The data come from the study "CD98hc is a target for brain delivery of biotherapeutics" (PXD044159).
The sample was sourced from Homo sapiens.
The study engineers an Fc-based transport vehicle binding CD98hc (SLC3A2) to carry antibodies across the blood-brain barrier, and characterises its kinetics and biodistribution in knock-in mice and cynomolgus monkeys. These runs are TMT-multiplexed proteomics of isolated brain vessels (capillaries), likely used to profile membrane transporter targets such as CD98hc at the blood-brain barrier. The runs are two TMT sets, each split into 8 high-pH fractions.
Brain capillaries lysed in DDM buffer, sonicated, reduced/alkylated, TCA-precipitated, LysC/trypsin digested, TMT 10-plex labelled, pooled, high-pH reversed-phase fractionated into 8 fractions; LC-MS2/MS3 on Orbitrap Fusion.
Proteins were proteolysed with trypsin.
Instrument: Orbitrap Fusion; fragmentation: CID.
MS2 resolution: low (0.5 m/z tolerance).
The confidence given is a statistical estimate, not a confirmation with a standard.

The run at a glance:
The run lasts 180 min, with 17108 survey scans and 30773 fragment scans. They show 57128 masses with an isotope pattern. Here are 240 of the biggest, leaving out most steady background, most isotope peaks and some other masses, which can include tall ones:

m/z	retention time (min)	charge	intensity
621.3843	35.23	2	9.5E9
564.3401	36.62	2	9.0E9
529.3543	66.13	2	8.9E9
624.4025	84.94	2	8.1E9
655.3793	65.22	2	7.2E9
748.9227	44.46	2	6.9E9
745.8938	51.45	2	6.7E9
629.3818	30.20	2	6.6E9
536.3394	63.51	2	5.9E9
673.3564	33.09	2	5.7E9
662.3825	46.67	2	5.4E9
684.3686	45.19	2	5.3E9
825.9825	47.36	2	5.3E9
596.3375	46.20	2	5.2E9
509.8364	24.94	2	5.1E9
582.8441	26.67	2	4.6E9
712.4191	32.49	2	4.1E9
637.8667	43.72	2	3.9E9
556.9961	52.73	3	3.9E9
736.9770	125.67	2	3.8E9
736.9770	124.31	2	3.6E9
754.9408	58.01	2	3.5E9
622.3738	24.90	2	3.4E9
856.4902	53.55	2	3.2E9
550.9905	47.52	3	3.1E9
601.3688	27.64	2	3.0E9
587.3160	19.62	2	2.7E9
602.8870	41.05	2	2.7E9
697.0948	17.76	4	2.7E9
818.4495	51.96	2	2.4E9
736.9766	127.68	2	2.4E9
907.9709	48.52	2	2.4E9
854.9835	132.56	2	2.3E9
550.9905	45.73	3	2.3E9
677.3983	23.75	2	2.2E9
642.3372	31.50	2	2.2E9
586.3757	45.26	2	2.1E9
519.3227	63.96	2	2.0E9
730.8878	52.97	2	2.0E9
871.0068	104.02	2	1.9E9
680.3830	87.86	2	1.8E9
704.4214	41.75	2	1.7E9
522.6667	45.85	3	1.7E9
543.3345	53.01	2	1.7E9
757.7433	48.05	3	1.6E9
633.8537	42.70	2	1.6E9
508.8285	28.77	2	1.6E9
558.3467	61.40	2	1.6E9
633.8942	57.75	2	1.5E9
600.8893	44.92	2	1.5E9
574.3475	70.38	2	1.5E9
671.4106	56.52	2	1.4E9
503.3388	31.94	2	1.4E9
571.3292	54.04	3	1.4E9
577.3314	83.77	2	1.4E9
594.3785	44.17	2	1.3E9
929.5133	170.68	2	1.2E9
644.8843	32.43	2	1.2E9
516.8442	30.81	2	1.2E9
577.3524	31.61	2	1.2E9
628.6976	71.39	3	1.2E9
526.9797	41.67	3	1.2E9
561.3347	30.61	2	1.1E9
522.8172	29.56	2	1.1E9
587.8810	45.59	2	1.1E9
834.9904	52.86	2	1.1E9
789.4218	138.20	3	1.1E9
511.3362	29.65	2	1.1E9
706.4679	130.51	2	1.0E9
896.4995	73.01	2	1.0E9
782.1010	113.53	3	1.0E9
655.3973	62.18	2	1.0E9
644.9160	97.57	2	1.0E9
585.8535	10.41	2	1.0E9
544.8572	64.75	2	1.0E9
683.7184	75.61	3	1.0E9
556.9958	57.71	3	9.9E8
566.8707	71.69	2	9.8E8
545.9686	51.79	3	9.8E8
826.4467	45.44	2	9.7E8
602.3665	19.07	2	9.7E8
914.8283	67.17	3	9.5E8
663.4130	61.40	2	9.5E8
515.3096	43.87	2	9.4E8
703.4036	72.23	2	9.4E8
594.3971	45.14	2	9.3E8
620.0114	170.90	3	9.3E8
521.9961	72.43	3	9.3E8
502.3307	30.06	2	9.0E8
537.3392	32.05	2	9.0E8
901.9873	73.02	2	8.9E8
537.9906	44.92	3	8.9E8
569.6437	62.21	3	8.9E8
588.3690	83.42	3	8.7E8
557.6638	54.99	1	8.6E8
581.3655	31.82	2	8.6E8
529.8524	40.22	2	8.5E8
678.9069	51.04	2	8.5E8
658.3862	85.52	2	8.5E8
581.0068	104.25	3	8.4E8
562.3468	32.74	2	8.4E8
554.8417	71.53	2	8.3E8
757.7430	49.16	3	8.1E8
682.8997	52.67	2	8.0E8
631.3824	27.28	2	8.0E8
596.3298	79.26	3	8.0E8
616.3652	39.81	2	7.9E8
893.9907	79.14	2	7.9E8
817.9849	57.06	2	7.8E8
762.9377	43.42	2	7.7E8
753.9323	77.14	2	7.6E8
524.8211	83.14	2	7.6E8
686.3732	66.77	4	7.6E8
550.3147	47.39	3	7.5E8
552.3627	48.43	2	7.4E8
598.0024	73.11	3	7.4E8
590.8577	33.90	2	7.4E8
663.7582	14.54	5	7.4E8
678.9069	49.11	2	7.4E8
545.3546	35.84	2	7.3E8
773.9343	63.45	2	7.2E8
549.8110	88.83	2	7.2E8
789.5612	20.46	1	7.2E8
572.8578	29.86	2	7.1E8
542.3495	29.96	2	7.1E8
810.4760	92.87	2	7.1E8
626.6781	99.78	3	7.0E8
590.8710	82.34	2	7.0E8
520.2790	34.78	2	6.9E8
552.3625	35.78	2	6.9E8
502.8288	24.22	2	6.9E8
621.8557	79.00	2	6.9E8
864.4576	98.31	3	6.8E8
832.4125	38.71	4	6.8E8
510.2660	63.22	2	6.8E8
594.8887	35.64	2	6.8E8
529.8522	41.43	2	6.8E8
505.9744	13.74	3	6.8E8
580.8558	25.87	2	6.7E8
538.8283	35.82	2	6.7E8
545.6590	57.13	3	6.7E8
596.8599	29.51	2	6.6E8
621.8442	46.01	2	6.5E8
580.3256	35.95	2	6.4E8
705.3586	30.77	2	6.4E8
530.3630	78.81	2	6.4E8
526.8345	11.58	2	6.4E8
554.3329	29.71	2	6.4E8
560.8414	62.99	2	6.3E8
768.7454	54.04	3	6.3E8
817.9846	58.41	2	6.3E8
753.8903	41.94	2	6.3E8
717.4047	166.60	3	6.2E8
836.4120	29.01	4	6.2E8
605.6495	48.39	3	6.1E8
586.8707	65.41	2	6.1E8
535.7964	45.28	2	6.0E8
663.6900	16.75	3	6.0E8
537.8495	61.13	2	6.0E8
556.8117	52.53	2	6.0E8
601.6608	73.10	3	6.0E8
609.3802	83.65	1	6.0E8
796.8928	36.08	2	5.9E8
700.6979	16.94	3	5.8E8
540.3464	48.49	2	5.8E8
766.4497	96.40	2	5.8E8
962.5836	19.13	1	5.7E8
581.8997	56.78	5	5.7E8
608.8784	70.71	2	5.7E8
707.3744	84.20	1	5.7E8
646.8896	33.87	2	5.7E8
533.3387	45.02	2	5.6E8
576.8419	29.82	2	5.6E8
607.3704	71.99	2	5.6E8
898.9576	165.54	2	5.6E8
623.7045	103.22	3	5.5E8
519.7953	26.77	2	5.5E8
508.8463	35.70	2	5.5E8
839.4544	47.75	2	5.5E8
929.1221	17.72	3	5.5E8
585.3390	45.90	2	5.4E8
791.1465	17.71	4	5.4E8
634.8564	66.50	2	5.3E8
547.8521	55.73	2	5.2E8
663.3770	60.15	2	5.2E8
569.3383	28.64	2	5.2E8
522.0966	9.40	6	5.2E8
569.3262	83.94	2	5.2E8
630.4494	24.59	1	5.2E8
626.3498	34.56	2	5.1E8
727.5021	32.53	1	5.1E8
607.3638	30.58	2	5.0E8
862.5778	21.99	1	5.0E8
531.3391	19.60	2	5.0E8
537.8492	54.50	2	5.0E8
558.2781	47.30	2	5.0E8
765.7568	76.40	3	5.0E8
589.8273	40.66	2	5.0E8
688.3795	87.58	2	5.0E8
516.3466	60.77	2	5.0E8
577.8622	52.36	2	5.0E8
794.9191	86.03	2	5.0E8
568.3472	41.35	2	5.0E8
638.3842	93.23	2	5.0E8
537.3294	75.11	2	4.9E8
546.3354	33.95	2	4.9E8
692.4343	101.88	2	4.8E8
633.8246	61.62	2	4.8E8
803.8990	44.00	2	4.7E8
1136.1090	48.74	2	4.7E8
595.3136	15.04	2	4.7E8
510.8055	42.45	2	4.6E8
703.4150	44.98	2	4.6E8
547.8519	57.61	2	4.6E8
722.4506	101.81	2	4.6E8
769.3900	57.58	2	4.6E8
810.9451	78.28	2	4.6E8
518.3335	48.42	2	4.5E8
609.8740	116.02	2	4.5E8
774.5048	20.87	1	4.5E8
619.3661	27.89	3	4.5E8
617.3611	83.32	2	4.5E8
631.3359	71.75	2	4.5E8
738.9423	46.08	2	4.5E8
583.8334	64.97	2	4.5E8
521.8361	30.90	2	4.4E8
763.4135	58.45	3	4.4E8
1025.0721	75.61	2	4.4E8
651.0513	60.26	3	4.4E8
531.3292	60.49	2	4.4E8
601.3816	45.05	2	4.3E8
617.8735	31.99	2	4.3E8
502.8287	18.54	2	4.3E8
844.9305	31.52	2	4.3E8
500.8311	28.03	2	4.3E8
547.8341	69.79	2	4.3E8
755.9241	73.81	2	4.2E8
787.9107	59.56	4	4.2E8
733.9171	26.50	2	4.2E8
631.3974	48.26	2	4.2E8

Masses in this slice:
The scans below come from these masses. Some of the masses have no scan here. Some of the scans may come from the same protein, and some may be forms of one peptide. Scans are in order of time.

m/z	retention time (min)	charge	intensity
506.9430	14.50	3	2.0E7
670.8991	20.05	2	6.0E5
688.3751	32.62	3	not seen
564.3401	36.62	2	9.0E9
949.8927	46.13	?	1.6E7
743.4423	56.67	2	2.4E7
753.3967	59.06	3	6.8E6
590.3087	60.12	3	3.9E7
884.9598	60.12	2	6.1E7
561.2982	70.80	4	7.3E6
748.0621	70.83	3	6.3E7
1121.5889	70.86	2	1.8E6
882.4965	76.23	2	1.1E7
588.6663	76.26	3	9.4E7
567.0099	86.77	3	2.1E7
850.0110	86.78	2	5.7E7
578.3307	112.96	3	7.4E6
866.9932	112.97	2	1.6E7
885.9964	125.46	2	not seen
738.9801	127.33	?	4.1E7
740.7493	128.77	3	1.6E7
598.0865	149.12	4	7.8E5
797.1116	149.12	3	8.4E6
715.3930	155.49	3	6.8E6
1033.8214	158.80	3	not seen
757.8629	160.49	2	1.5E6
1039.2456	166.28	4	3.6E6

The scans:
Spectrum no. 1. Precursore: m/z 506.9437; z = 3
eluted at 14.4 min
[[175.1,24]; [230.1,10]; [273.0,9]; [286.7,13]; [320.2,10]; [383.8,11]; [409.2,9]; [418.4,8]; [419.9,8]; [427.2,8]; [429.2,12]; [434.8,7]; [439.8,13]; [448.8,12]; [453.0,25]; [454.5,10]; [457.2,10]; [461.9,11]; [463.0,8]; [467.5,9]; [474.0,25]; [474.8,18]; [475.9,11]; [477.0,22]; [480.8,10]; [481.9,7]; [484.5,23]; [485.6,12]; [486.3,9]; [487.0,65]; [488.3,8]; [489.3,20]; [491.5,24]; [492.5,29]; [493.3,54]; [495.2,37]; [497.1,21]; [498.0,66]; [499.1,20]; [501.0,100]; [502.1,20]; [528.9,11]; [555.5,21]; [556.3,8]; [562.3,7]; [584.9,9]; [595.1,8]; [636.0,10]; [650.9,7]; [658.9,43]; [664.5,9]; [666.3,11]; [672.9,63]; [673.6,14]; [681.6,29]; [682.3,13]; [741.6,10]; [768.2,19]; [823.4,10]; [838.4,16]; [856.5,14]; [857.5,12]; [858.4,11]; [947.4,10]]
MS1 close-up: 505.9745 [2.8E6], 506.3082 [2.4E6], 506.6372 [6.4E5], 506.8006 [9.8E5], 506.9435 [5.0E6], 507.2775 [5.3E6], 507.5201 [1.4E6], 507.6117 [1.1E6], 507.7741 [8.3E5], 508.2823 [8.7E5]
Interpreted peaks: 175.1 -> y1 | 409.2 -> y3 | 666.3 -> y5 | 947.4 -> y8 | 286.7 -> b3 2+ | 383.8 -> b5 2+ | 427.2 -> b6 2+ | 672.9 -> b10 2+ | 501.0 -> parent-H2O 3+
Candidate: [+229.1629]-RVSPPSC[+57.0215]PPHR (high)
Protein: von Willebrand factor (VWF, P04275)

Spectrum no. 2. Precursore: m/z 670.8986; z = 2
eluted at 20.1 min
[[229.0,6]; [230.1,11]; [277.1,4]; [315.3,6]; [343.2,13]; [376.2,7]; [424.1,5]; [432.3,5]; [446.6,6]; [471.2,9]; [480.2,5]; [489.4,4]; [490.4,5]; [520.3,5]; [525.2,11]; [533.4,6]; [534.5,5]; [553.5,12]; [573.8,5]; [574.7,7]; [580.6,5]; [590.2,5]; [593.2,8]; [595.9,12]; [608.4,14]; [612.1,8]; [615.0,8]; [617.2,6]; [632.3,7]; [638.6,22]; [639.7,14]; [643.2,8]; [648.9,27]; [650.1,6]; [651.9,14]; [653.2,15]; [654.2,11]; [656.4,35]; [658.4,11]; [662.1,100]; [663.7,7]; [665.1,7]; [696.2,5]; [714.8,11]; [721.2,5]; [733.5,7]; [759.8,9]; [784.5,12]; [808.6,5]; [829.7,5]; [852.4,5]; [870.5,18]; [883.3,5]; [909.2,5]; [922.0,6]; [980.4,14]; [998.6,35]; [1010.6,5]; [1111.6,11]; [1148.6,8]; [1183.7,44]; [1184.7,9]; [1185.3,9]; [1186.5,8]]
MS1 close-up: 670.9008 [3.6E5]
Interpreted peaks: 432.3 -> y4 | 533.4 -> y5 | 632.3 -> y6 | 733.5 -> y7 | 870.5 -> y8 | 998.6 -> y9 | 343.2 -> b1 | 471.2 -> b2 | 608.4 -> b3 | 808.6 -> b5 | 980.4 -> b7 | 852.4 -> y8-H2O | 1148.6 -> b9-H2O | 315.3 -> a1 | 662.1 -> parent-H2O 2+
Candidate: [+229.1629]-IQHTVTASVR (very high)
Protein: von Willebrand factor (VWF, P04275)

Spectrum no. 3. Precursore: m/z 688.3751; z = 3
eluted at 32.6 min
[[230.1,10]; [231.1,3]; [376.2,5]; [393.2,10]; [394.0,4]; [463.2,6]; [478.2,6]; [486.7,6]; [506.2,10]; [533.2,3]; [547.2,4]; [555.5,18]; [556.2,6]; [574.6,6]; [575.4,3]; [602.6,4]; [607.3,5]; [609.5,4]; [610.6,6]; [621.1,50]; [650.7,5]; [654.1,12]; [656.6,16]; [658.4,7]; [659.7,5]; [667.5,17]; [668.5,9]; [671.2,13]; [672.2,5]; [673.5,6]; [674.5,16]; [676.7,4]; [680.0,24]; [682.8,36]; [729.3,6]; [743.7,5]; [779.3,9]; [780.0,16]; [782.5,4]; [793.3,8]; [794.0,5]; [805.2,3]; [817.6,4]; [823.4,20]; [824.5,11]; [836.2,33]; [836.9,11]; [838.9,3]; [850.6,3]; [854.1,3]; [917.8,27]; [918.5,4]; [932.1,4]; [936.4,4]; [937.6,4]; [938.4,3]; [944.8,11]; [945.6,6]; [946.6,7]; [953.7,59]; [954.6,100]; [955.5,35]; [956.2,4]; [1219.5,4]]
Interpreted peaks: 376.2 -> y1 | 463.2 -> y2 | 486.7 -> y8 2+ | 555.5 -> y9 2+ | 621.1 -> y10 2+ | 779.3 -> y13 2+ | 836.2 -> y14 2+ | 393.2 -> b1 | 506.2 -> b2 | 607.3 -> b3 | 823.4 -> b5 | 954.6 -> b6 | 1219.5 -> b9 | 610.6 -> b9 2+ | 936.4 -> b6-H2O | 682.8 -> parent-H2O 3+ | 394.0 -> b1 isotope | 824.5 -> b5 isotope | 955.5 -> b6 isotope
Candidate: [+229.1629]-YLTSEMHGARPGASK[+229.1629] (very high)
Protein: von Willebrand factor (VWF, P04275)

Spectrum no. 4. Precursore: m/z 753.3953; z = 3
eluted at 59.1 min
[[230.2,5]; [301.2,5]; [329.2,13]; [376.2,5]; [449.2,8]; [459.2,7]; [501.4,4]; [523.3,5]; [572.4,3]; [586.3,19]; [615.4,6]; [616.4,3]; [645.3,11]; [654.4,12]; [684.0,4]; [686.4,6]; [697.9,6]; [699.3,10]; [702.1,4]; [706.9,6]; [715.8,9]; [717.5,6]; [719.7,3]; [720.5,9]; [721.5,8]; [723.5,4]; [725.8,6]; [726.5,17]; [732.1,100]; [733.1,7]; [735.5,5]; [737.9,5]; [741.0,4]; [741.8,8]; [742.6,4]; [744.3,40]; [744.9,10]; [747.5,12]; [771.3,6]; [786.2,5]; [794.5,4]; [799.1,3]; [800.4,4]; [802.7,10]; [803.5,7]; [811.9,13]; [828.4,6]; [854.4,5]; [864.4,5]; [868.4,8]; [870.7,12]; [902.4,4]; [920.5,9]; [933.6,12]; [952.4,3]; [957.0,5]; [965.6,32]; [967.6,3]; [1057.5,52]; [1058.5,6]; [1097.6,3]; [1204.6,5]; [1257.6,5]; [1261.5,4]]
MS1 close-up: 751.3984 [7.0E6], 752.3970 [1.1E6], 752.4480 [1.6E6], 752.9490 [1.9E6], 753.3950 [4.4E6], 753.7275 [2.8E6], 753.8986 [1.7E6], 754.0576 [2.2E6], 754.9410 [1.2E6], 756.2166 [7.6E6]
Interpreted peaks: 376.2 -> y1 | 523.3 -> y2 | 864.4 -> y5 | 715.8 -> y10 2+ | 965.6 -> y15 2+ | 329.2 -> b1 | 654.4 -> b4 | 828.4 -> b6 | 1097.6 -> b9 | 1257.6 -> b10 | 697.9 -> b11 2+ | 811.9 -> b13 2+ | 868.4 -> b14 2+ | 723.5 -> b5-H2O | 301.2 -> a1 | 802.7 -> y12 2+ or b13-H2O 2+ | 747.5 -> parent-H2O 3+
Candidate: [+229.1629]-VPLDSSPATC[+57.0215]HNNIM[+15.9949]K[+229.1629] (very high)
Protein: von Willebrand factor (VWF, P04275)

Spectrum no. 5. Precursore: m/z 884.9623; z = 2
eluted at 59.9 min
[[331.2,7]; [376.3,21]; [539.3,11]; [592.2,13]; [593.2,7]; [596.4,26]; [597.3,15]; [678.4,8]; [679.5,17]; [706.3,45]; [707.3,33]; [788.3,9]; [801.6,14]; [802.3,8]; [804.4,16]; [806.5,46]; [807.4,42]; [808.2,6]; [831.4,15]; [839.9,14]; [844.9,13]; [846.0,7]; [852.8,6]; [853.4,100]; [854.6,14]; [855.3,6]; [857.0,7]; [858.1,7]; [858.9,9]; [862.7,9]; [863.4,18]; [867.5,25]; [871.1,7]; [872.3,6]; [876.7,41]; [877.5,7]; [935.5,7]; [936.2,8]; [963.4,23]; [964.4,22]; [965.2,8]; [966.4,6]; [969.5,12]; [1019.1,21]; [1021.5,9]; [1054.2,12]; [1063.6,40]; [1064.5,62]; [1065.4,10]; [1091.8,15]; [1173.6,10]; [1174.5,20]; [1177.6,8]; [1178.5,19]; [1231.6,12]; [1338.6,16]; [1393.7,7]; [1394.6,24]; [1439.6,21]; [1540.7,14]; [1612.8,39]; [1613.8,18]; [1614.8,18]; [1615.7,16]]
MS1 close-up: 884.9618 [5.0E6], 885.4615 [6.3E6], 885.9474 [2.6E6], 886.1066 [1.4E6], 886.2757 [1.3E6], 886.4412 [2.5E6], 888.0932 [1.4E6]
Interpreted peaks: 376.3 -> y1 | 539.3 -> y2 | 596.4 -> y3 | 806.5 -> y5 | 1063.6 -> y7 | 1177.6 -> y8 | 331.2 -> b1 | 592.2 -> b3 | 706.3 -> b4 | 963.4 -> b6 | 1173.6 -> b8 | 1393.7 -> b10 | 678.4 -> a4 | 935.5 -> a6
Candidate: [+229.1629]-TTC[+57.0215]NPC[+57.0215]PLGYK[+229.1629] (very high)
Protein: von Willebrand factor (VWF, P04275)

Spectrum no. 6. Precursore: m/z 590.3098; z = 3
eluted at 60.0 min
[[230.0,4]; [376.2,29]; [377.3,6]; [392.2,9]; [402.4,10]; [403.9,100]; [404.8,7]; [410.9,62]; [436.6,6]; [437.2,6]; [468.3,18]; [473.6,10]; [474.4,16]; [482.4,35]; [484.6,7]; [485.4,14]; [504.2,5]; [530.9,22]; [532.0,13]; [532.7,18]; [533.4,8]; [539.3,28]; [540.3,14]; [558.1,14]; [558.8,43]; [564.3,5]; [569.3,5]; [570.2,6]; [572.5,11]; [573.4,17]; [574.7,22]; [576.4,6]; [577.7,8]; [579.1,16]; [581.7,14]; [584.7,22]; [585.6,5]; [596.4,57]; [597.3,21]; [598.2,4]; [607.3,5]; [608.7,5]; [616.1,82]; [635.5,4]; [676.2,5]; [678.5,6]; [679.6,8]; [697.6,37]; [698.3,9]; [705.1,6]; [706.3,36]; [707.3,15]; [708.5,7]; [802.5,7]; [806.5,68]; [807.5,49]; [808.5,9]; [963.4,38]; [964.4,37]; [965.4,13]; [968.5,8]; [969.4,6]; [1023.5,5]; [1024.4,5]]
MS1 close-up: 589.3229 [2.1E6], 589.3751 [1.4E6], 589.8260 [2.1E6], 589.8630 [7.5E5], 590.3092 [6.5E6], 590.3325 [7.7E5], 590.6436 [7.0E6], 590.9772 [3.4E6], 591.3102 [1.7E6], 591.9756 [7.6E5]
The same neutral mass as scan 5, in a different charge state and at about the same time. Recurring here: that scan's b4, b6, y1, y2, y3 and y5.
Interpreted peaks: 376.2 -> y1 | 539.3 -> y2 | 596.4 -> y3 | 806.5 -> y5 | 403.9 -> y5 2+ | 532.7 -> y7 2+ | 706.3 -> b4 | 402.4 -> b5 2+ | 963.4 -> b6 | 482.4 -> b6 2+ | 530.9 -> b7 2+ | 616.1 -> b9 2+ | 697.6 -> b10 2+ | 564.3 -> a3 | 377.3 -> y1 isotope | 597.3 -> y3 isotope | 707.3 -> b4 isotope
Candidate: [+229.1629]-TTC[+57.0215]NPC[+57.0215]PLGYK[+229.1629] (very high)
Protein: von Willebrand factor (VWF, P04275)

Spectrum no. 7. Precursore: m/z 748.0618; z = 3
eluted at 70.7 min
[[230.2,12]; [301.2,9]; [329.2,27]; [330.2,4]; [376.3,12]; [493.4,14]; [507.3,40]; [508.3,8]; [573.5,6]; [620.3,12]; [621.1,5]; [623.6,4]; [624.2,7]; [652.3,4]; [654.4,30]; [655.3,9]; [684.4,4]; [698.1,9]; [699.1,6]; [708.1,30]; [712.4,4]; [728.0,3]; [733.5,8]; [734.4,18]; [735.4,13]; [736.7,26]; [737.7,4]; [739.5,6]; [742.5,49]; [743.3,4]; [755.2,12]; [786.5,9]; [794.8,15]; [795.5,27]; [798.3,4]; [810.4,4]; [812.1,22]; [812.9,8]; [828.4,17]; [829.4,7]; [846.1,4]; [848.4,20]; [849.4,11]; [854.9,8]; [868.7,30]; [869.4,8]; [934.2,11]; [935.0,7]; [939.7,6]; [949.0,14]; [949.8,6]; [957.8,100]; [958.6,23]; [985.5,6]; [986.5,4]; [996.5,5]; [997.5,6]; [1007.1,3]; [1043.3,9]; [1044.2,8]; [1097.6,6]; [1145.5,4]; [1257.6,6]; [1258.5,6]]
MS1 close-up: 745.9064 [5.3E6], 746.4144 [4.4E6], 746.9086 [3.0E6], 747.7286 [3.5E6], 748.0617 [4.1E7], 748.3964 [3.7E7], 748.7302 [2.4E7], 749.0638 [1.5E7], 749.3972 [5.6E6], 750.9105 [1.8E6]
Relative to scan 4, this peptide measures about 16.00 Da lighter. The peaks in common include that scan's b4, b6, b9, b10, b11 2+, b13 2+, b14 2+ and y1. Moved by the same mass, divided by the ion's charge: scan 4's y2 to 507.3, y5 to 848.4, y10 2+ to 708.1, y15 2+ to 957.8.
Interpreted peaks: 376.3 -> y1 | 507.3 -> y2 | 620.3 -> y3 | 734.4 -> y4 | 848.4 -> y5 | 985.5 -> y6 | 493.4 -> y6 2+ | 1145.5 -> y7 | 708.1 -> y10 2+ | 794.8 -> y12 2+ | 957.8 -> y15 2+ | 329.2 -> b1 | 654.4 -> b4 | 828.4 -> b6 | 996.5 -> b8 | 1097.6 -> b9 | 1257.6 -> b10 | 698.1 -> b11 2+ | 755.2 -> b12 2+ | 812.1 -> b13 2+ | 868.7 -> b14 2+ | 934.2 -> b15 2+ | 810.4 -> b6-H2O | 301.2 -> a1 | 508.3 -> y2 isotope | 621.1 -> y3 isotope | 655.3 -> b4 isotope | 829.4 -> b6 isotope | 849.4 -> y5 isotope | 986.5 -> y6 isotope | 1258.5 -> b10 isotope
Candidate: [+229.1629]-VPLDSSPATC[+57.0215]HNNIMK[+229.1629] (very high)
Protein: von Willebrand factor (VWF, P04275)

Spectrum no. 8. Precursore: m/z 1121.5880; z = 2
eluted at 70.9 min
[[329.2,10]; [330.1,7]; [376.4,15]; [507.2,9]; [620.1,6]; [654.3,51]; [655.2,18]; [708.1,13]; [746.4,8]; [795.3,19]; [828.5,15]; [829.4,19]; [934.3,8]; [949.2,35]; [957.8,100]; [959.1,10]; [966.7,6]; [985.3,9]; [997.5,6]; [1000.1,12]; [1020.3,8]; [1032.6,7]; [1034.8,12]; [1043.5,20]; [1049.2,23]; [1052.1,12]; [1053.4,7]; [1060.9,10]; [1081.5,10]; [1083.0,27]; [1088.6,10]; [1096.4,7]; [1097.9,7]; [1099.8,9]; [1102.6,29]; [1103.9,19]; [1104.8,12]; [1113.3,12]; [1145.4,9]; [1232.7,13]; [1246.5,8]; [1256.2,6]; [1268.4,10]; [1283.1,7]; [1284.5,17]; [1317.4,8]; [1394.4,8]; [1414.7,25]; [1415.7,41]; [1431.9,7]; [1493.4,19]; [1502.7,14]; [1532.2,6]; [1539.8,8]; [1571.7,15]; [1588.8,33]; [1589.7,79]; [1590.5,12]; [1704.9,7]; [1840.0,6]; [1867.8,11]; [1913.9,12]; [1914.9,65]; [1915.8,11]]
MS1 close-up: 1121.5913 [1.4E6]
Same neutral mass as scan 7, in a different charge state and at about the same time. Shared peaks include scan 7's b1, b4, b6, y1, y2, y10 2+ and y15 2+.
Interpreted peaks: 376.4 -> y1 | 507.2 -> y2 | 1246.5 -> y8 | 1414.7 -> y10 | 708.1 -> y10 2+ | 1588.8 -> y12 | 795.3 -> y12 2+ | 1913.9 -> y15 | 957.8 -> y15 2+ | 329.2 -> b1 | 654.3 -> b4 | 828.5 -> b6 | 1571.7 -> y12-NH3 | 1113.3 -> parent-NH3 2+ | 655.2 -> b4 isotope
Candidate: [+229.1629]-VPLDSSPATC[+57.0215]HNNIMK[+229.1629] (very high)
Protein: von Willebrand factor (VWF, P04275)

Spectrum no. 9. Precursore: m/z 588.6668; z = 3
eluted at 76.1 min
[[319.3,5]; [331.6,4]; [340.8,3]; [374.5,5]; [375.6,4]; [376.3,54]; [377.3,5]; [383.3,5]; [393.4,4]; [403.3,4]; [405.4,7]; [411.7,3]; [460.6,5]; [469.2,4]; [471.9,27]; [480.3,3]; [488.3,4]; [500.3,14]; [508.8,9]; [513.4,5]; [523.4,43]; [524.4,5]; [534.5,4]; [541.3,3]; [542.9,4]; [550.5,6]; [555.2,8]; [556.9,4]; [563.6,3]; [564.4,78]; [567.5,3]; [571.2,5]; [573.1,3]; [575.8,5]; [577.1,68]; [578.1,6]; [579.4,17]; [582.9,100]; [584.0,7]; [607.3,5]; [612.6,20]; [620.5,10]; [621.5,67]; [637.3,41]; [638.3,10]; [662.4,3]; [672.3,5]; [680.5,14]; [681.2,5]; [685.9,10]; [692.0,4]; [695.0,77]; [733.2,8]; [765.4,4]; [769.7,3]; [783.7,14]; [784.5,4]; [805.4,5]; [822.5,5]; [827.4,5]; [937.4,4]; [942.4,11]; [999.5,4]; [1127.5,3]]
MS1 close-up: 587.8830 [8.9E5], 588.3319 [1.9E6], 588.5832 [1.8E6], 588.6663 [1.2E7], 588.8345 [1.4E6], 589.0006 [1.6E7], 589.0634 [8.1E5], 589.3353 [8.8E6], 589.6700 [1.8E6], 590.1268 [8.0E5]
Interpreted peaks: 376.3 -> y1 | 523.4 -> y2 | 637.3 -> y3 | 765.4 -> y4 | 822.5 -> y5 | 411.7 -> y5 2+ | 937.4 -> y6 | 542.9 -> y7 2+ | 480.3 -> b2 | 579.4 -> b3 | 680.5 -> b4 | 340.8 -> b4 2+ | 827.4 -> b5 | 942.4 -> b6 | 471.9 -> b6 2+ | 999.5 -> b7 | 500.3 -> b7 2+ | 1127.5 -> b8 | 564.4 -> b8 2+ | 621.5 -> b9 2+ | 695.0 -> b10 2+ | 662.4 -> b4-H2O | 555.2 -> b8-H2O 2+ | 612.6 -> b9-H2O 2+ | 685.9 -> b10-H2O 2+ | 582.9 -> parent-H2O 3+ | 377.3 -> y1 isotope | 524.4 -> y2 isotope | 638.3 -> y3 isotope
Candidate: [+229.1629]-HIVTFDGQNFK[+229.1629] (very high)
Protein: von Willebrand factor (VWF, P04275)

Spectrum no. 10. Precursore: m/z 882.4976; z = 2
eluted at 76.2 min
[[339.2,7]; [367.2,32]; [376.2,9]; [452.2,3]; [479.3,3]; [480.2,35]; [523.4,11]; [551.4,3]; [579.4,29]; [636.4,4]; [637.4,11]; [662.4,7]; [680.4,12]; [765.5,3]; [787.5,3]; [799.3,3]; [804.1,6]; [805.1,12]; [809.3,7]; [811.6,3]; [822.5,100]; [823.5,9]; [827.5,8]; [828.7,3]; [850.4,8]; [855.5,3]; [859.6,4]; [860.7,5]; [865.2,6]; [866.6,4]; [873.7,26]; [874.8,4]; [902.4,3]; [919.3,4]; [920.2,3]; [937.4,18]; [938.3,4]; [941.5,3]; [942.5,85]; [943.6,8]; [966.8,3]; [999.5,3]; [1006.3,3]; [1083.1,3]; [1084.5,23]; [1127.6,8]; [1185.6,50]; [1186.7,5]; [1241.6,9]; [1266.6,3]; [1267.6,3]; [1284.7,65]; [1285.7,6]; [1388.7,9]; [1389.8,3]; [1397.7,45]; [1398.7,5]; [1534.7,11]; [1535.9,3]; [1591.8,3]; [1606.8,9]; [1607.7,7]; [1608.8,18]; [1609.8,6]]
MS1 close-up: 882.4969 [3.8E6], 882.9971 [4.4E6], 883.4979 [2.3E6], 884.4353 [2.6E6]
Same neutral mass as scan 9, in a different charge state and at about the same time. Shared peaks include that scan's b7, b8, y1, y2, y3, y4, y5 and y6.
Interpreted peaks: 376.2 -> y1 | 523.4 -> y2 | 637.4 -> y3 | 765.5 -> y4 | 822.5 -> y5 | 937.4 -> y6 | 1084.5 -> y7 | 1185.6 -> y8 | 1284.7 -> y9 | 1397.7 -> y10 | 367.2 -> b1 | 480.2 -> b2 | 579.4 -> b3 | 680.4 -> b4 | 827.5 -> b5 | 942.5 -> b6 | 999.5 -> b7 | 1127.6 -> b8 | 1241.6 -> b9 | 1388.7 -> b10 | 1266.6 -> y9-H2O | 1267.6 -> y9-NH3 | 662.4 -> b4-H2O | 339.2 -> a1 | 452.2 -> a2 | 551.4 -> a3 | 873.7 -> parent-H2O 2+ | 823.5 -> y5 isotope | 828.7 -> b5 isotope | 938.3 -> y6 isotope | 943.6 -> b6 isotope | 1186.7 -> y8 isotope | 1285.7 -> y9 isotope | 1389.8 -> b10 isotope | 1398.7 -> y10 isotope
Candidate: [+229.1629]-HIVTFDGQNFK[+229.1629] (very high)
Protein: von Willebrand factor (VWF, P04275)

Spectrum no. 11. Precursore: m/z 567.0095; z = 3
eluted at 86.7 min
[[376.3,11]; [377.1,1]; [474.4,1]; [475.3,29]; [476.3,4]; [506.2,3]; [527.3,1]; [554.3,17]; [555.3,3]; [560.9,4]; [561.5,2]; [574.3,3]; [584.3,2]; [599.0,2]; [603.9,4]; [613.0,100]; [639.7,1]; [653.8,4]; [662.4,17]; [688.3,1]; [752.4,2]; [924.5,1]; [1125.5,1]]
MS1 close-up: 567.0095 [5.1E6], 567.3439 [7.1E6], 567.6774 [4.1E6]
Interpreted peaks: 376.3 -> y1 | 475.3 -> y2 | 574.3 -> y3 | 688.3 -> y4 | 527.3 -> b3 | 584.3 -> b4 | 752.4 -> b6 | 924.5 -> b8 | 506.2 -> b9 2+ | 1125.5 -> b10 | 613.0 -> b11 2+ | 662.4 -> b12 2+ | 554.3 -> b10-H2O 2+ | 603.9 -> b11-H2O 2+ | 560.9 -> parent-H2O 3+ | 377.1 -> y1 isotope | 476.3 -> y2 isotope
Candidate: [+229.1629]-ILAGPAGDSNVVK[+229.1629] (very high)
Protein: von Willebrand factor (VWF, P04275)

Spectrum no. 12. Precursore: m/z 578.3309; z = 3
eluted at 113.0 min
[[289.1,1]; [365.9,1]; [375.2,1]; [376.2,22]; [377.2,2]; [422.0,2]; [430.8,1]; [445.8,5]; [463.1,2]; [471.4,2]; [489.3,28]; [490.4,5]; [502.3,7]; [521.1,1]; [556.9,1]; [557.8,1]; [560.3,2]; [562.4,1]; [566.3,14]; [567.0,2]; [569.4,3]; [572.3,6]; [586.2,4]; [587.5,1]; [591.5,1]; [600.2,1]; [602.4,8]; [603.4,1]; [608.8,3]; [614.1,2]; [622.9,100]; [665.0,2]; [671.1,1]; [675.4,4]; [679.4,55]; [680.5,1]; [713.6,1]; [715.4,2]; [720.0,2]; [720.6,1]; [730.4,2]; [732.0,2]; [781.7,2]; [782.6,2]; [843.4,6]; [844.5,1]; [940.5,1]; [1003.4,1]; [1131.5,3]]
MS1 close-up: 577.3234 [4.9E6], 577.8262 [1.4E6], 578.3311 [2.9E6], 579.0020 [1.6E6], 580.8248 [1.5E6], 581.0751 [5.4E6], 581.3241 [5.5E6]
Interpreted peaks: 376.2 -> y1 | 489.3 -> y2 | 602.4 -> y3 | 730.4 -> y4 | 445.8 -> y5 2+ | 586.2 -> b3 | 715.4 -> b4 | 843.4 -> b5 | 502.3 -> b6 2+ | 1131.5 -> b7 | 566.3 -> b7 2+ | 622.9 -> b8 2+ | 679.4 -> b9 2+ | 572.3 -> parent-H2O 3+ | 377.2 -> y1 isotope | 490.4 -> y2 isotope | 603.4 -> y3 isotope | 844.5 -> b5 isotope
Candidate: [+229.1629]-GLWEQC[+57.0215]QLLK[+229.1629] (very high)
Protein: von Willebrand factor (VWF, P04275)

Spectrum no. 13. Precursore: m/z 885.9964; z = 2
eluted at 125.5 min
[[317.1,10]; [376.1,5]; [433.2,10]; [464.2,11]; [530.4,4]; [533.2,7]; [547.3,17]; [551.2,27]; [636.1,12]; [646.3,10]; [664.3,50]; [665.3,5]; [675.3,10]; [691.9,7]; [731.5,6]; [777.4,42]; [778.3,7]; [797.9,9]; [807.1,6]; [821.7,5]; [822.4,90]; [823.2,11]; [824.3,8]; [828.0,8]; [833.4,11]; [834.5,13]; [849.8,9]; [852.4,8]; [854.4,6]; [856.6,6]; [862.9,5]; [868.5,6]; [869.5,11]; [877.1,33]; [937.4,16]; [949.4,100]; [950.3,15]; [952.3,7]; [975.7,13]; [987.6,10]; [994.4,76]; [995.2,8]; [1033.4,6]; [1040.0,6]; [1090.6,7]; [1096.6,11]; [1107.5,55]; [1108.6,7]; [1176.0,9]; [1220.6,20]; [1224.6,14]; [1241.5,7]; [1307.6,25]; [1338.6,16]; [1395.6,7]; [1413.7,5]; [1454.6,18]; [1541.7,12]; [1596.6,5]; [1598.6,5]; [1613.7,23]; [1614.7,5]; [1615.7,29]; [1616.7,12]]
Interpreted peaks: 376.1 -> y1 | 433.2 -> y2 | 547.3 -> y3 | 675.3 -> y4 | 822.4 -> y5 | 937.4 -> y6 | 994.4 -> y7 | 1107.5 -> y8 | 1220.6 -> y9 | 1307.6 -> y10 | 1454.6 -> y11 | 317.1 -> b1 | 464.2 -> b2 | 551.2 -> b3 | 664.3 -> b4 | 777.4 -> b5 | 834.5 -> b6 | 949.4 -> b7 | 1096.6 -> b8 | 1224.6 -> b9 | 1338.6 -> b10 | 1395.6 -> b11 | 1090.6 -> y8-NH3 | 533.2 -> b3-H2O | 646.3 -> b4-H2O | 877.1 -> parent-H2O 2+ | 665.3 -> b4 isotope | 778.3 -> b5 isotope | 823.2 -> y5 isotope | 950.3 -> b7 isotope | 995.2 -> y7 isotope | 1108.6 -> y8 isotope
Candidate: [+229.1629]-SFSIIGDFQNGK[+229.1629] (very high)
Protein: von Willebrand factor (VWF, P04275)

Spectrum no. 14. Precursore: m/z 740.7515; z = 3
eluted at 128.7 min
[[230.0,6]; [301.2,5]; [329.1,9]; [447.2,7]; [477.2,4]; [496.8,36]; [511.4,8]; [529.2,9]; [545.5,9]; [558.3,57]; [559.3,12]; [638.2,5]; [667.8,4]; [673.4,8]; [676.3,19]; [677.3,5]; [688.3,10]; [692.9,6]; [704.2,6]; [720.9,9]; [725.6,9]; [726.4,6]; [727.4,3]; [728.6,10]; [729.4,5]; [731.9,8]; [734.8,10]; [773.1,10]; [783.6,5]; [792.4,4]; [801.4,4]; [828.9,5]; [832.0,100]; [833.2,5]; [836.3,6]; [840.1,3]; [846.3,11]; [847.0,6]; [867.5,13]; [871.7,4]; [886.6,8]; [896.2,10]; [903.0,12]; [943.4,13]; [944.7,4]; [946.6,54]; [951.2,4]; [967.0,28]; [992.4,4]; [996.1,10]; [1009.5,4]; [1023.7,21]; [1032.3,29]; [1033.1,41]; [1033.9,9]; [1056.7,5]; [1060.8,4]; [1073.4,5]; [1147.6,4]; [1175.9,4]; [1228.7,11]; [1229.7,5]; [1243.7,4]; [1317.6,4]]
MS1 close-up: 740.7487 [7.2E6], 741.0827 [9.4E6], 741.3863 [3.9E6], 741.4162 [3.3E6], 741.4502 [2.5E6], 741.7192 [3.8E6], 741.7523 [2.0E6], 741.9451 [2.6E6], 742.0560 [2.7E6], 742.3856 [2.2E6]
Interpreted peaks: 558.3 -> y5 | 673.4 -> y6 | 836.3 -> y7 | 992.4 -> y8 | 496.8 -> y8 2+ | 667.8 -> y12 2+ | 773.1 -> y14 2+ | 846.3 -> y15 2+ | 896.2 -> y16 2+ | 946.6 -> y17 2+ | 329.1 -> b1 | 529.2 -> b3 | 676.3 -> b4 | 886.6 -> b6 | 943.4 -> b7 | 1056.7 -> b8 | 1228.7 -> b10 | 692.9 -> b11 2+ | 832.0 -> b13 2+ | 867.5 -> b14 2+ | 903.0 -> b15 2+ | 967.0 -> b16 2+ | 1023.7 -> b17 2+ | 1317.6 -> y12-NH3 | 301.2 -> a1 | 734.8 -> parent-H2O 3+ | 559.3 -> y5 isotope | 677.3 -> b4 isotope | 1229.7 -> b10 isotope
Candidate: [+229.1629]-VTVFPIGIGDRYDAAQLR (very high)
Protein: von Willebrand factor (VWF, P04275)

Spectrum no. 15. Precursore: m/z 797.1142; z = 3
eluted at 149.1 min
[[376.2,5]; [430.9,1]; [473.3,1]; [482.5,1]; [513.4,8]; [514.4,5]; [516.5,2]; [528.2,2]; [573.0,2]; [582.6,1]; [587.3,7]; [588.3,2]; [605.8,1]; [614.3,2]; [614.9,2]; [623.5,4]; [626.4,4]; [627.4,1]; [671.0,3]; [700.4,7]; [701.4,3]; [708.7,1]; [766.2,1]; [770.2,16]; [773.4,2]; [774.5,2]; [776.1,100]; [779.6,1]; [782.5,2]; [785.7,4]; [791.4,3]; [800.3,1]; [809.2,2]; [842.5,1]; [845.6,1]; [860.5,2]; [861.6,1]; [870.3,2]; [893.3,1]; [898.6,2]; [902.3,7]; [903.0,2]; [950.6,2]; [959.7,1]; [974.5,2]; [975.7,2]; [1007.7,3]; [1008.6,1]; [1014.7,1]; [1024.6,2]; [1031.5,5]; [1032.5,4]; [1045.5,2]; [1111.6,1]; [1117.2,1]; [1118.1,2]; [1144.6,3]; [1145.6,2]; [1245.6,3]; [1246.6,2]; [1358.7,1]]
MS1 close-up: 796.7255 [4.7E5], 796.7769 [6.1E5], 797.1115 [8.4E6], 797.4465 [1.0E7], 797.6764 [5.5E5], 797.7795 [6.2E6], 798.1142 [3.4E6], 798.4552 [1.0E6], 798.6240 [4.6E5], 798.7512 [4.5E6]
Interpreted peaks: 376.2 -> y1 | 513.4 -> y2 | 626.4 -> y3 | 773.4 -> y4 | 860.5 -> y5 | 1031.5 -> y7 | 902.3 -> y14 2+ | 587.3 -> b3 | 700.4 -> b4 | 1358.7 -> b10 | 1007.7 -> b16 2+ | 671.0 -> b10-H2O 2+ | 588.3 -> b3 isotope | 627.4 -> y3 isotope | 701.4 -> b4 isotope | 861.6 -> y5 isotope | 1032.5 -> y7 isotope
Candidate: [+229.1629]-IEDLPTM[+15.9949]VTLGNSFLHK[+229.1629] (very high)
Protein: von Willebrand factor (VWF, P04275)

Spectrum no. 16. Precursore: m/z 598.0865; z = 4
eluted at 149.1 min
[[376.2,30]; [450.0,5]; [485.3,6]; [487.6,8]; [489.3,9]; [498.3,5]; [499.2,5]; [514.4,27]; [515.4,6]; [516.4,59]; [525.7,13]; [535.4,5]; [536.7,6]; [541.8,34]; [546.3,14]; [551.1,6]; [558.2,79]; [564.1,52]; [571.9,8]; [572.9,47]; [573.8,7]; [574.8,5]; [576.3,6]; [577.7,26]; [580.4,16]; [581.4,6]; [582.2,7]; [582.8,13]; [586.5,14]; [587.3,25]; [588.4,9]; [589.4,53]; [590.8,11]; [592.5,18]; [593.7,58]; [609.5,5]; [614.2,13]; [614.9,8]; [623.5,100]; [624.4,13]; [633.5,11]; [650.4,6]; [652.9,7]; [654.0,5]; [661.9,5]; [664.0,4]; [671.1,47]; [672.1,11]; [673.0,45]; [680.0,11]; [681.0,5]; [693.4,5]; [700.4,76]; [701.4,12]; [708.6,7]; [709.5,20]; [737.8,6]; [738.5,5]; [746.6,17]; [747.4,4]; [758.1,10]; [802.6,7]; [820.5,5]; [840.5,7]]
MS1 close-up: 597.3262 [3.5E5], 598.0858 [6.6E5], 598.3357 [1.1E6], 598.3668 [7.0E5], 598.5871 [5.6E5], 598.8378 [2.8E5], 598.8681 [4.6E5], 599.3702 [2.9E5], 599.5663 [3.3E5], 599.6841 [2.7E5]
The same neutral mass as scan 15, at another charge and at about the same time. The peaks in common include that scan's b3, b4 and y1.
Interpreted peaks: 376.2 -> y1 | 516.4 -> y7 2+ | 673.0 -> y10 2+ | 746.6 -> y11 2+ | 587.3 -> b3 | 700.4 -> b4 | 680.0 -> b10 2+ | 671.1 -> b10-H2O 2+ | 572.9 -> y8 2+ or b8 2+ | 623.5 -> y9 2+ or b9 2+ | 593.7 -> parent-H2O 4+ | 588.4 -> b3 isotope | 701.4 -> b4 isotope
Candidate: [+229.1629]-IEDLPTM[+15.9949]VTLGNSFLHK[+229.1629] (very high)
Protein: von Willebrand factor (VWF, P04275)

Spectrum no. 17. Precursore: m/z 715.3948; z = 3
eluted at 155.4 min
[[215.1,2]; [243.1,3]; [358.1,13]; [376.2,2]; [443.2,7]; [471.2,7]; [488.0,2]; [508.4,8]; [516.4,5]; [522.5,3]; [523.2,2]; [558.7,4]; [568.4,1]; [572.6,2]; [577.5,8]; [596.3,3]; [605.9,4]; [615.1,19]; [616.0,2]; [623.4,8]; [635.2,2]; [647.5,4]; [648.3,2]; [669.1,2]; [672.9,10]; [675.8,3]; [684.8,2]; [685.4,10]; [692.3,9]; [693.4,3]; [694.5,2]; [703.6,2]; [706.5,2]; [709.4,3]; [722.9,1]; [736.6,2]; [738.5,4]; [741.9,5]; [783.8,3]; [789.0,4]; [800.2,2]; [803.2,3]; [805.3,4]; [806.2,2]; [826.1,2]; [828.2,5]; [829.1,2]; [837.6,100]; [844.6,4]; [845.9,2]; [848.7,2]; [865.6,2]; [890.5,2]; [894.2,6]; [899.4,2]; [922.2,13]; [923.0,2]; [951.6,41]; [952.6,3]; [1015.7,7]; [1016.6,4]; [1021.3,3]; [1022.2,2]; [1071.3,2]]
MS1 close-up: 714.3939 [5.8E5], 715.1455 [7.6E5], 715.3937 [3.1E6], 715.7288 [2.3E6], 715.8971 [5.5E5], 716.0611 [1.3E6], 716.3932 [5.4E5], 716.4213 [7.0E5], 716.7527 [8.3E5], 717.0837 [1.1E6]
Interpreted peaks: 516.4 -> y7 2+ | 623.4 -> y9 2+ | 672.9 -> y10 2+ | 738.5 -> y11 2+ | 789.0 -> y12 2+ | 837.6 -> y13 2+ | 894.2 -> y14 2+ | 951.6 -> y15 2+ | 243.1 -> b2 | 358.1 -> b3 | 471.2 -> b4
Candidate: IEDLPTMVTLGNSFLHK[+229.1629] (very high)
Protein: von Willebrand factor (VWF, P04275)

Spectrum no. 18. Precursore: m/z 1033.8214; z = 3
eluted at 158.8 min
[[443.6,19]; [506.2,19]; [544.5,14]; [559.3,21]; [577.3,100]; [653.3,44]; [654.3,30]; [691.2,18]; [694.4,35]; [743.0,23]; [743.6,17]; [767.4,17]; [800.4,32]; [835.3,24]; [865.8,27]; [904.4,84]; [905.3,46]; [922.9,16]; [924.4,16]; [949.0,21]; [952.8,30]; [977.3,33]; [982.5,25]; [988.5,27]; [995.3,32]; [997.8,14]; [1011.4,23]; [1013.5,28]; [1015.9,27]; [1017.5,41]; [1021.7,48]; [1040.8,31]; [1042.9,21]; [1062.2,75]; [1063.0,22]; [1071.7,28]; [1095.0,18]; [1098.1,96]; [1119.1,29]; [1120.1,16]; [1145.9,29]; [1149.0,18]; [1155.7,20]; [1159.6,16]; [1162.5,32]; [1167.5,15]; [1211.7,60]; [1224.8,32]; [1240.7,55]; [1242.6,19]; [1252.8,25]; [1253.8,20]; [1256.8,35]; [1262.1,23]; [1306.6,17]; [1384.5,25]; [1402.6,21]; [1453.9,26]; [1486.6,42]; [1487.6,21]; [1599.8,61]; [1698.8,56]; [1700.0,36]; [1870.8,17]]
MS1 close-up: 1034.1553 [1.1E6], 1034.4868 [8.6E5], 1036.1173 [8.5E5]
Interpreted peaks: 577.3 -> y5 | 691.2 -> y6 | 835.3 -> y8 | 995.3 -> y9 | 506.2 -> b2 | 653.3 -> b3 | 694.4 -> b9 2+ | 1486.6 -> b10 | 1599.8 -> b11 | 800.4 -> b11 2+ | 1698.8 -> b12 | 1262.1 -> b19 2+ | 559.3 -> y5-H2O | 977.3 -> y9-H2O | 1487.6 -> b10 isotope
Candidate: [+229.1629]-YLFPGEC[+57.0215]QYVLVQDYC[+57.0215]GSNPGTFR (high)
Protein: von Willebrand factor (VWF, P04275)

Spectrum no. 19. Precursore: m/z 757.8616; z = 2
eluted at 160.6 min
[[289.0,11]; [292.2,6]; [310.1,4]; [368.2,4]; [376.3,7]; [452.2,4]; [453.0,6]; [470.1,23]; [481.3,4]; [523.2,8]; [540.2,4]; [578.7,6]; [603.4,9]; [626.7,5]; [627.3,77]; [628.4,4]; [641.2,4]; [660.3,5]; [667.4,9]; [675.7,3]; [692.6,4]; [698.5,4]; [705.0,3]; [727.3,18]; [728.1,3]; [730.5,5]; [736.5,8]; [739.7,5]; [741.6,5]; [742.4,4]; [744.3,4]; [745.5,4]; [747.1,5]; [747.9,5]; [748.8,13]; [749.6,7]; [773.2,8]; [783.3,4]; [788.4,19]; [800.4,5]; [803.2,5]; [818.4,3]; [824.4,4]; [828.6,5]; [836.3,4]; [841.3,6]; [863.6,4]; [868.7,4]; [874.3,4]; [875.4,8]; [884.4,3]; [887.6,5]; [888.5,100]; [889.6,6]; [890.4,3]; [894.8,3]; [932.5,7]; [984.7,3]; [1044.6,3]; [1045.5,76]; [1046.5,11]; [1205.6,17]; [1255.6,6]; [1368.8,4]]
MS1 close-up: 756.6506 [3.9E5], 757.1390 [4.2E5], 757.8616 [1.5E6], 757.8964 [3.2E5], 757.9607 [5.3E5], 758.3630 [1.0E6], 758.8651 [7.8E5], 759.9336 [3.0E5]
Interpreted peaks: 310.1 -> y2 | 470.1 -> y3 | 727.3 -> y6 | 874.3 -> y7 | 540.2 -> b2 | 788.4 -> b4 | 875.4 -> b5 | 932.5 -> b6 | 1045.5 -> b7 | 1205.6 -> b8 | 292.2 -> y2-H2O | 452.2 -> y3-H2O | 748.8 -> parent-H2O 2+ | 728.1 -> y6 isotope | 1046.5 -> b7 isotope
Candidate: [+229.1629]-YFTFSGIC[+57.0215]QY (very high)
Protein: von Willebrand factor (VWF, P04275)

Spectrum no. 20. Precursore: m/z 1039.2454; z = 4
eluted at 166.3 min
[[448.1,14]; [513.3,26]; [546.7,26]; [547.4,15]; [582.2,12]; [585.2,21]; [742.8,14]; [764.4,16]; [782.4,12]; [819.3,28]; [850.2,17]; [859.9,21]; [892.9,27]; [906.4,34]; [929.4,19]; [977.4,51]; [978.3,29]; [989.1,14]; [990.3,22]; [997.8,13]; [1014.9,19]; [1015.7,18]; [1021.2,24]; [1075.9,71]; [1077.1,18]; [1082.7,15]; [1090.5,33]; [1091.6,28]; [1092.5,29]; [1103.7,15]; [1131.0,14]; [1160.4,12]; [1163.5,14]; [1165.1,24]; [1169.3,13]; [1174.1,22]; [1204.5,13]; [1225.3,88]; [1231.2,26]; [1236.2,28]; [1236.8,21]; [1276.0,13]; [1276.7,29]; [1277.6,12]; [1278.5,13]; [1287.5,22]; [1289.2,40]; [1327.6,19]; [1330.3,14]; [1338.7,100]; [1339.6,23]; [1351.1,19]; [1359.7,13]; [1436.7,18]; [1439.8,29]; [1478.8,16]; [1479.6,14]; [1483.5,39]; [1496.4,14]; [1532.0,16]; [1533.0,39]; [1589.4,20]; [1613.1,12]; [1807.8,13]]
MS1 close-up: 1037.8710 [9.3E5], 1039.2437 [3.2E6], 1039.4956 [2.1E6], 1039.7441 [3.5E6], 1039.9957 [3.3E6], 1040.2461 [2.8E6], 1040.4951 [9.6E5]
Interpreted peaks: 448.1 -> y3 | 585.2 -> y4 | 819.3 -> y6 | 906.4 -> y7 | 977.4 -> y8 | 1090.5 -> y9 | 1478.8 -> y12 | 1174.1 -> y19 2+ | 1359.7 -> y22 2+ | 1439.8 -> y23 2+ | 1496.4 -> y24 2+ | 997.8 -> y24 3+ | 1613.1 -> y26 2+ | 1075.9 -> y26 3+ | 1276.0 -> y32 3+ | 513.3 -> b3 | 782.4 -> b6 | 929.4 -> b7 | 1092.5 -> b8 | 1163.5 -> b9 | 1276.7 -> b10 | 1436.7 -> b11 | 1807.8 -> b14 | 1160.4 -> b18 2+ | 1225.3 -> b19 2+ | 1289.2 -> b20 2+ | 1338.7 -> b21 2+ | 1483.5 -> b23 2+ | 1533.0 -> b24 2+ | 1589.4 -> b25 2+ | 1165.1 -> y19-H2O 2+ | 764.4 -> b6-H2O | 978.3 -> y8 isotope | 1091.6 -> y9 isotope | 1277.6 -> b10 isotope | 1479.6 -> y12 isotope
Candidate: [+229.1629]-VLAPATFYAIC[+57.0215]QQDSC[+57.0215]HQEQVC[+57.0215]EVIASYAHLC[+57.0215]R (very high)
Protein: von Willebrand factor (VWF, P04275)

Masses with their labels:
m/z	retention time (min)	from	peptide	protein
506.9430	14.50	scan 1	[+229.1629]-RVSPPSC[+57.0215]PPHR	VWF
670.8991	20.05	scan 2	[+229.1629]-IQHTVTASVR	VWF
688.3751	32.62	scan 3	[+229.1629]-YLTSEMHGARPGASK[+229.1629]	VWF
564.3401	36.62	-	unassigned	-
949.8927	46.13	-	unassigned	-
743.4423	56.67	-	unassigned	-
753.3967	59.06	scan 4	[+229.1629]-VPLDSSPATC[+57.0215]HNNIM[+15.9949]K[+229.1629]	VWF
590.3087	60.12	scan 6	[+229.1629]-TTC[+57.0215]NPC[+57.0215]PLGYK[+229.1629]	VWF
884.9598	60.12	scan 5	[+229.1629]-TTC[+57.0215]NPC[+57.0215]PLGYK[+229.1629]	VWF
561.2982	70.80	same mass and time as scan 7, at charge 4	[+229.1629]-VPLDSSPATC[+57.0215]HNNIMK[+229.1629]	VWF
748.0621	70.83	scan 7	[+229.1629]-VPLDSSPATC[+57.0215]HNNIMK[+229.1629]	VWF
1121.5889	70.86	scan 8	[+229.1629]-VPLDSSPATC[+57.0215]HNNIMK[+229.1629]	VWF
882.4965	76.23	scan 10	[+229.1629]-HIVTFDGQNFK[+229.1629]	VWF
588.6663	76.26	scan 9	[+229.1629]-HIVTFDGQNFK[+229.1629]	VWF
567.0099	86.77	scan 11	[+229.1629]-ILAGPAGDSNVVK[+229.1629]	VWF
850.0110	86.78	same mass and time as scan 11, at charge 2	[+229.1629]-ILAGPAGDSNVVK[+229.1629]	VWF
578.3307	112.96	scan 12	[+229.1629]-GLWEQC[+57.0215]QLLK[+229.1629]	VWF
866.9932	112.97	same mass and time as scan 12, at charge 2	[+229.1629]-GLWEQC[+57.0215]QLLK[+229.1629]	VWF
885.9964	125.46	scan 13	[+229.1629]-SFSIIGDFQNGK[+229.1629]	VWF
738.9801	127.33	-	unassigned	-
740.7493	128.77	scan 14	[+229.1629]-VTVFPIGIGDRYDAAQLR	VWF
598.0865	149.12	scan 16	[+229.1629]-IEDLPTM[+15.9949]VTLGNSFLHK[+229.1629]	VWF
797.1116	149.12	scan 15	[+229.1629]-IEDLPTM[+15.9949]VTLGNSFLHK[+229.1629]	VWF
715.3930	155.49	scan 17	IEDLPTMVTLGNSFLHK[+229.1629]	VWF
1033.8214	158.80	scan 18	[+229.1629]-YLFPGEC[+57.0215]QYVLVQDYC[+57.0215]GSNPGTFR	VWF
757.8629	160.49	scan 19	[+229.1629]-YFTFSGIC[+57.0215]QY	VWF
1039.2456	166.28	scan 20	[+229.1629]-VLAPATFYAIC[+57.0215]QQDSC[+57.0215]HQEQVC[+57.0215]EVIASYAHLC[+57.0215]R	VWF

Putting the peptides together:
- Scans 1, 2, 3, 4, 5, 6, 7, 8, 9, 10, 11, 12, 13, 14, 15, 16, 17, 18, 19 and 20: 14 peptides of von Willebrand factor (VWF, P04275). These scans cover residues 69-80, 220-229, 403-412, 482-491, 883-906, 1037-1052, 1780-1794, 1820-1850, 1854-1870, 1957-1967, 2153-2185, 2369-2379 and 2622-2632 of its 2813 residues.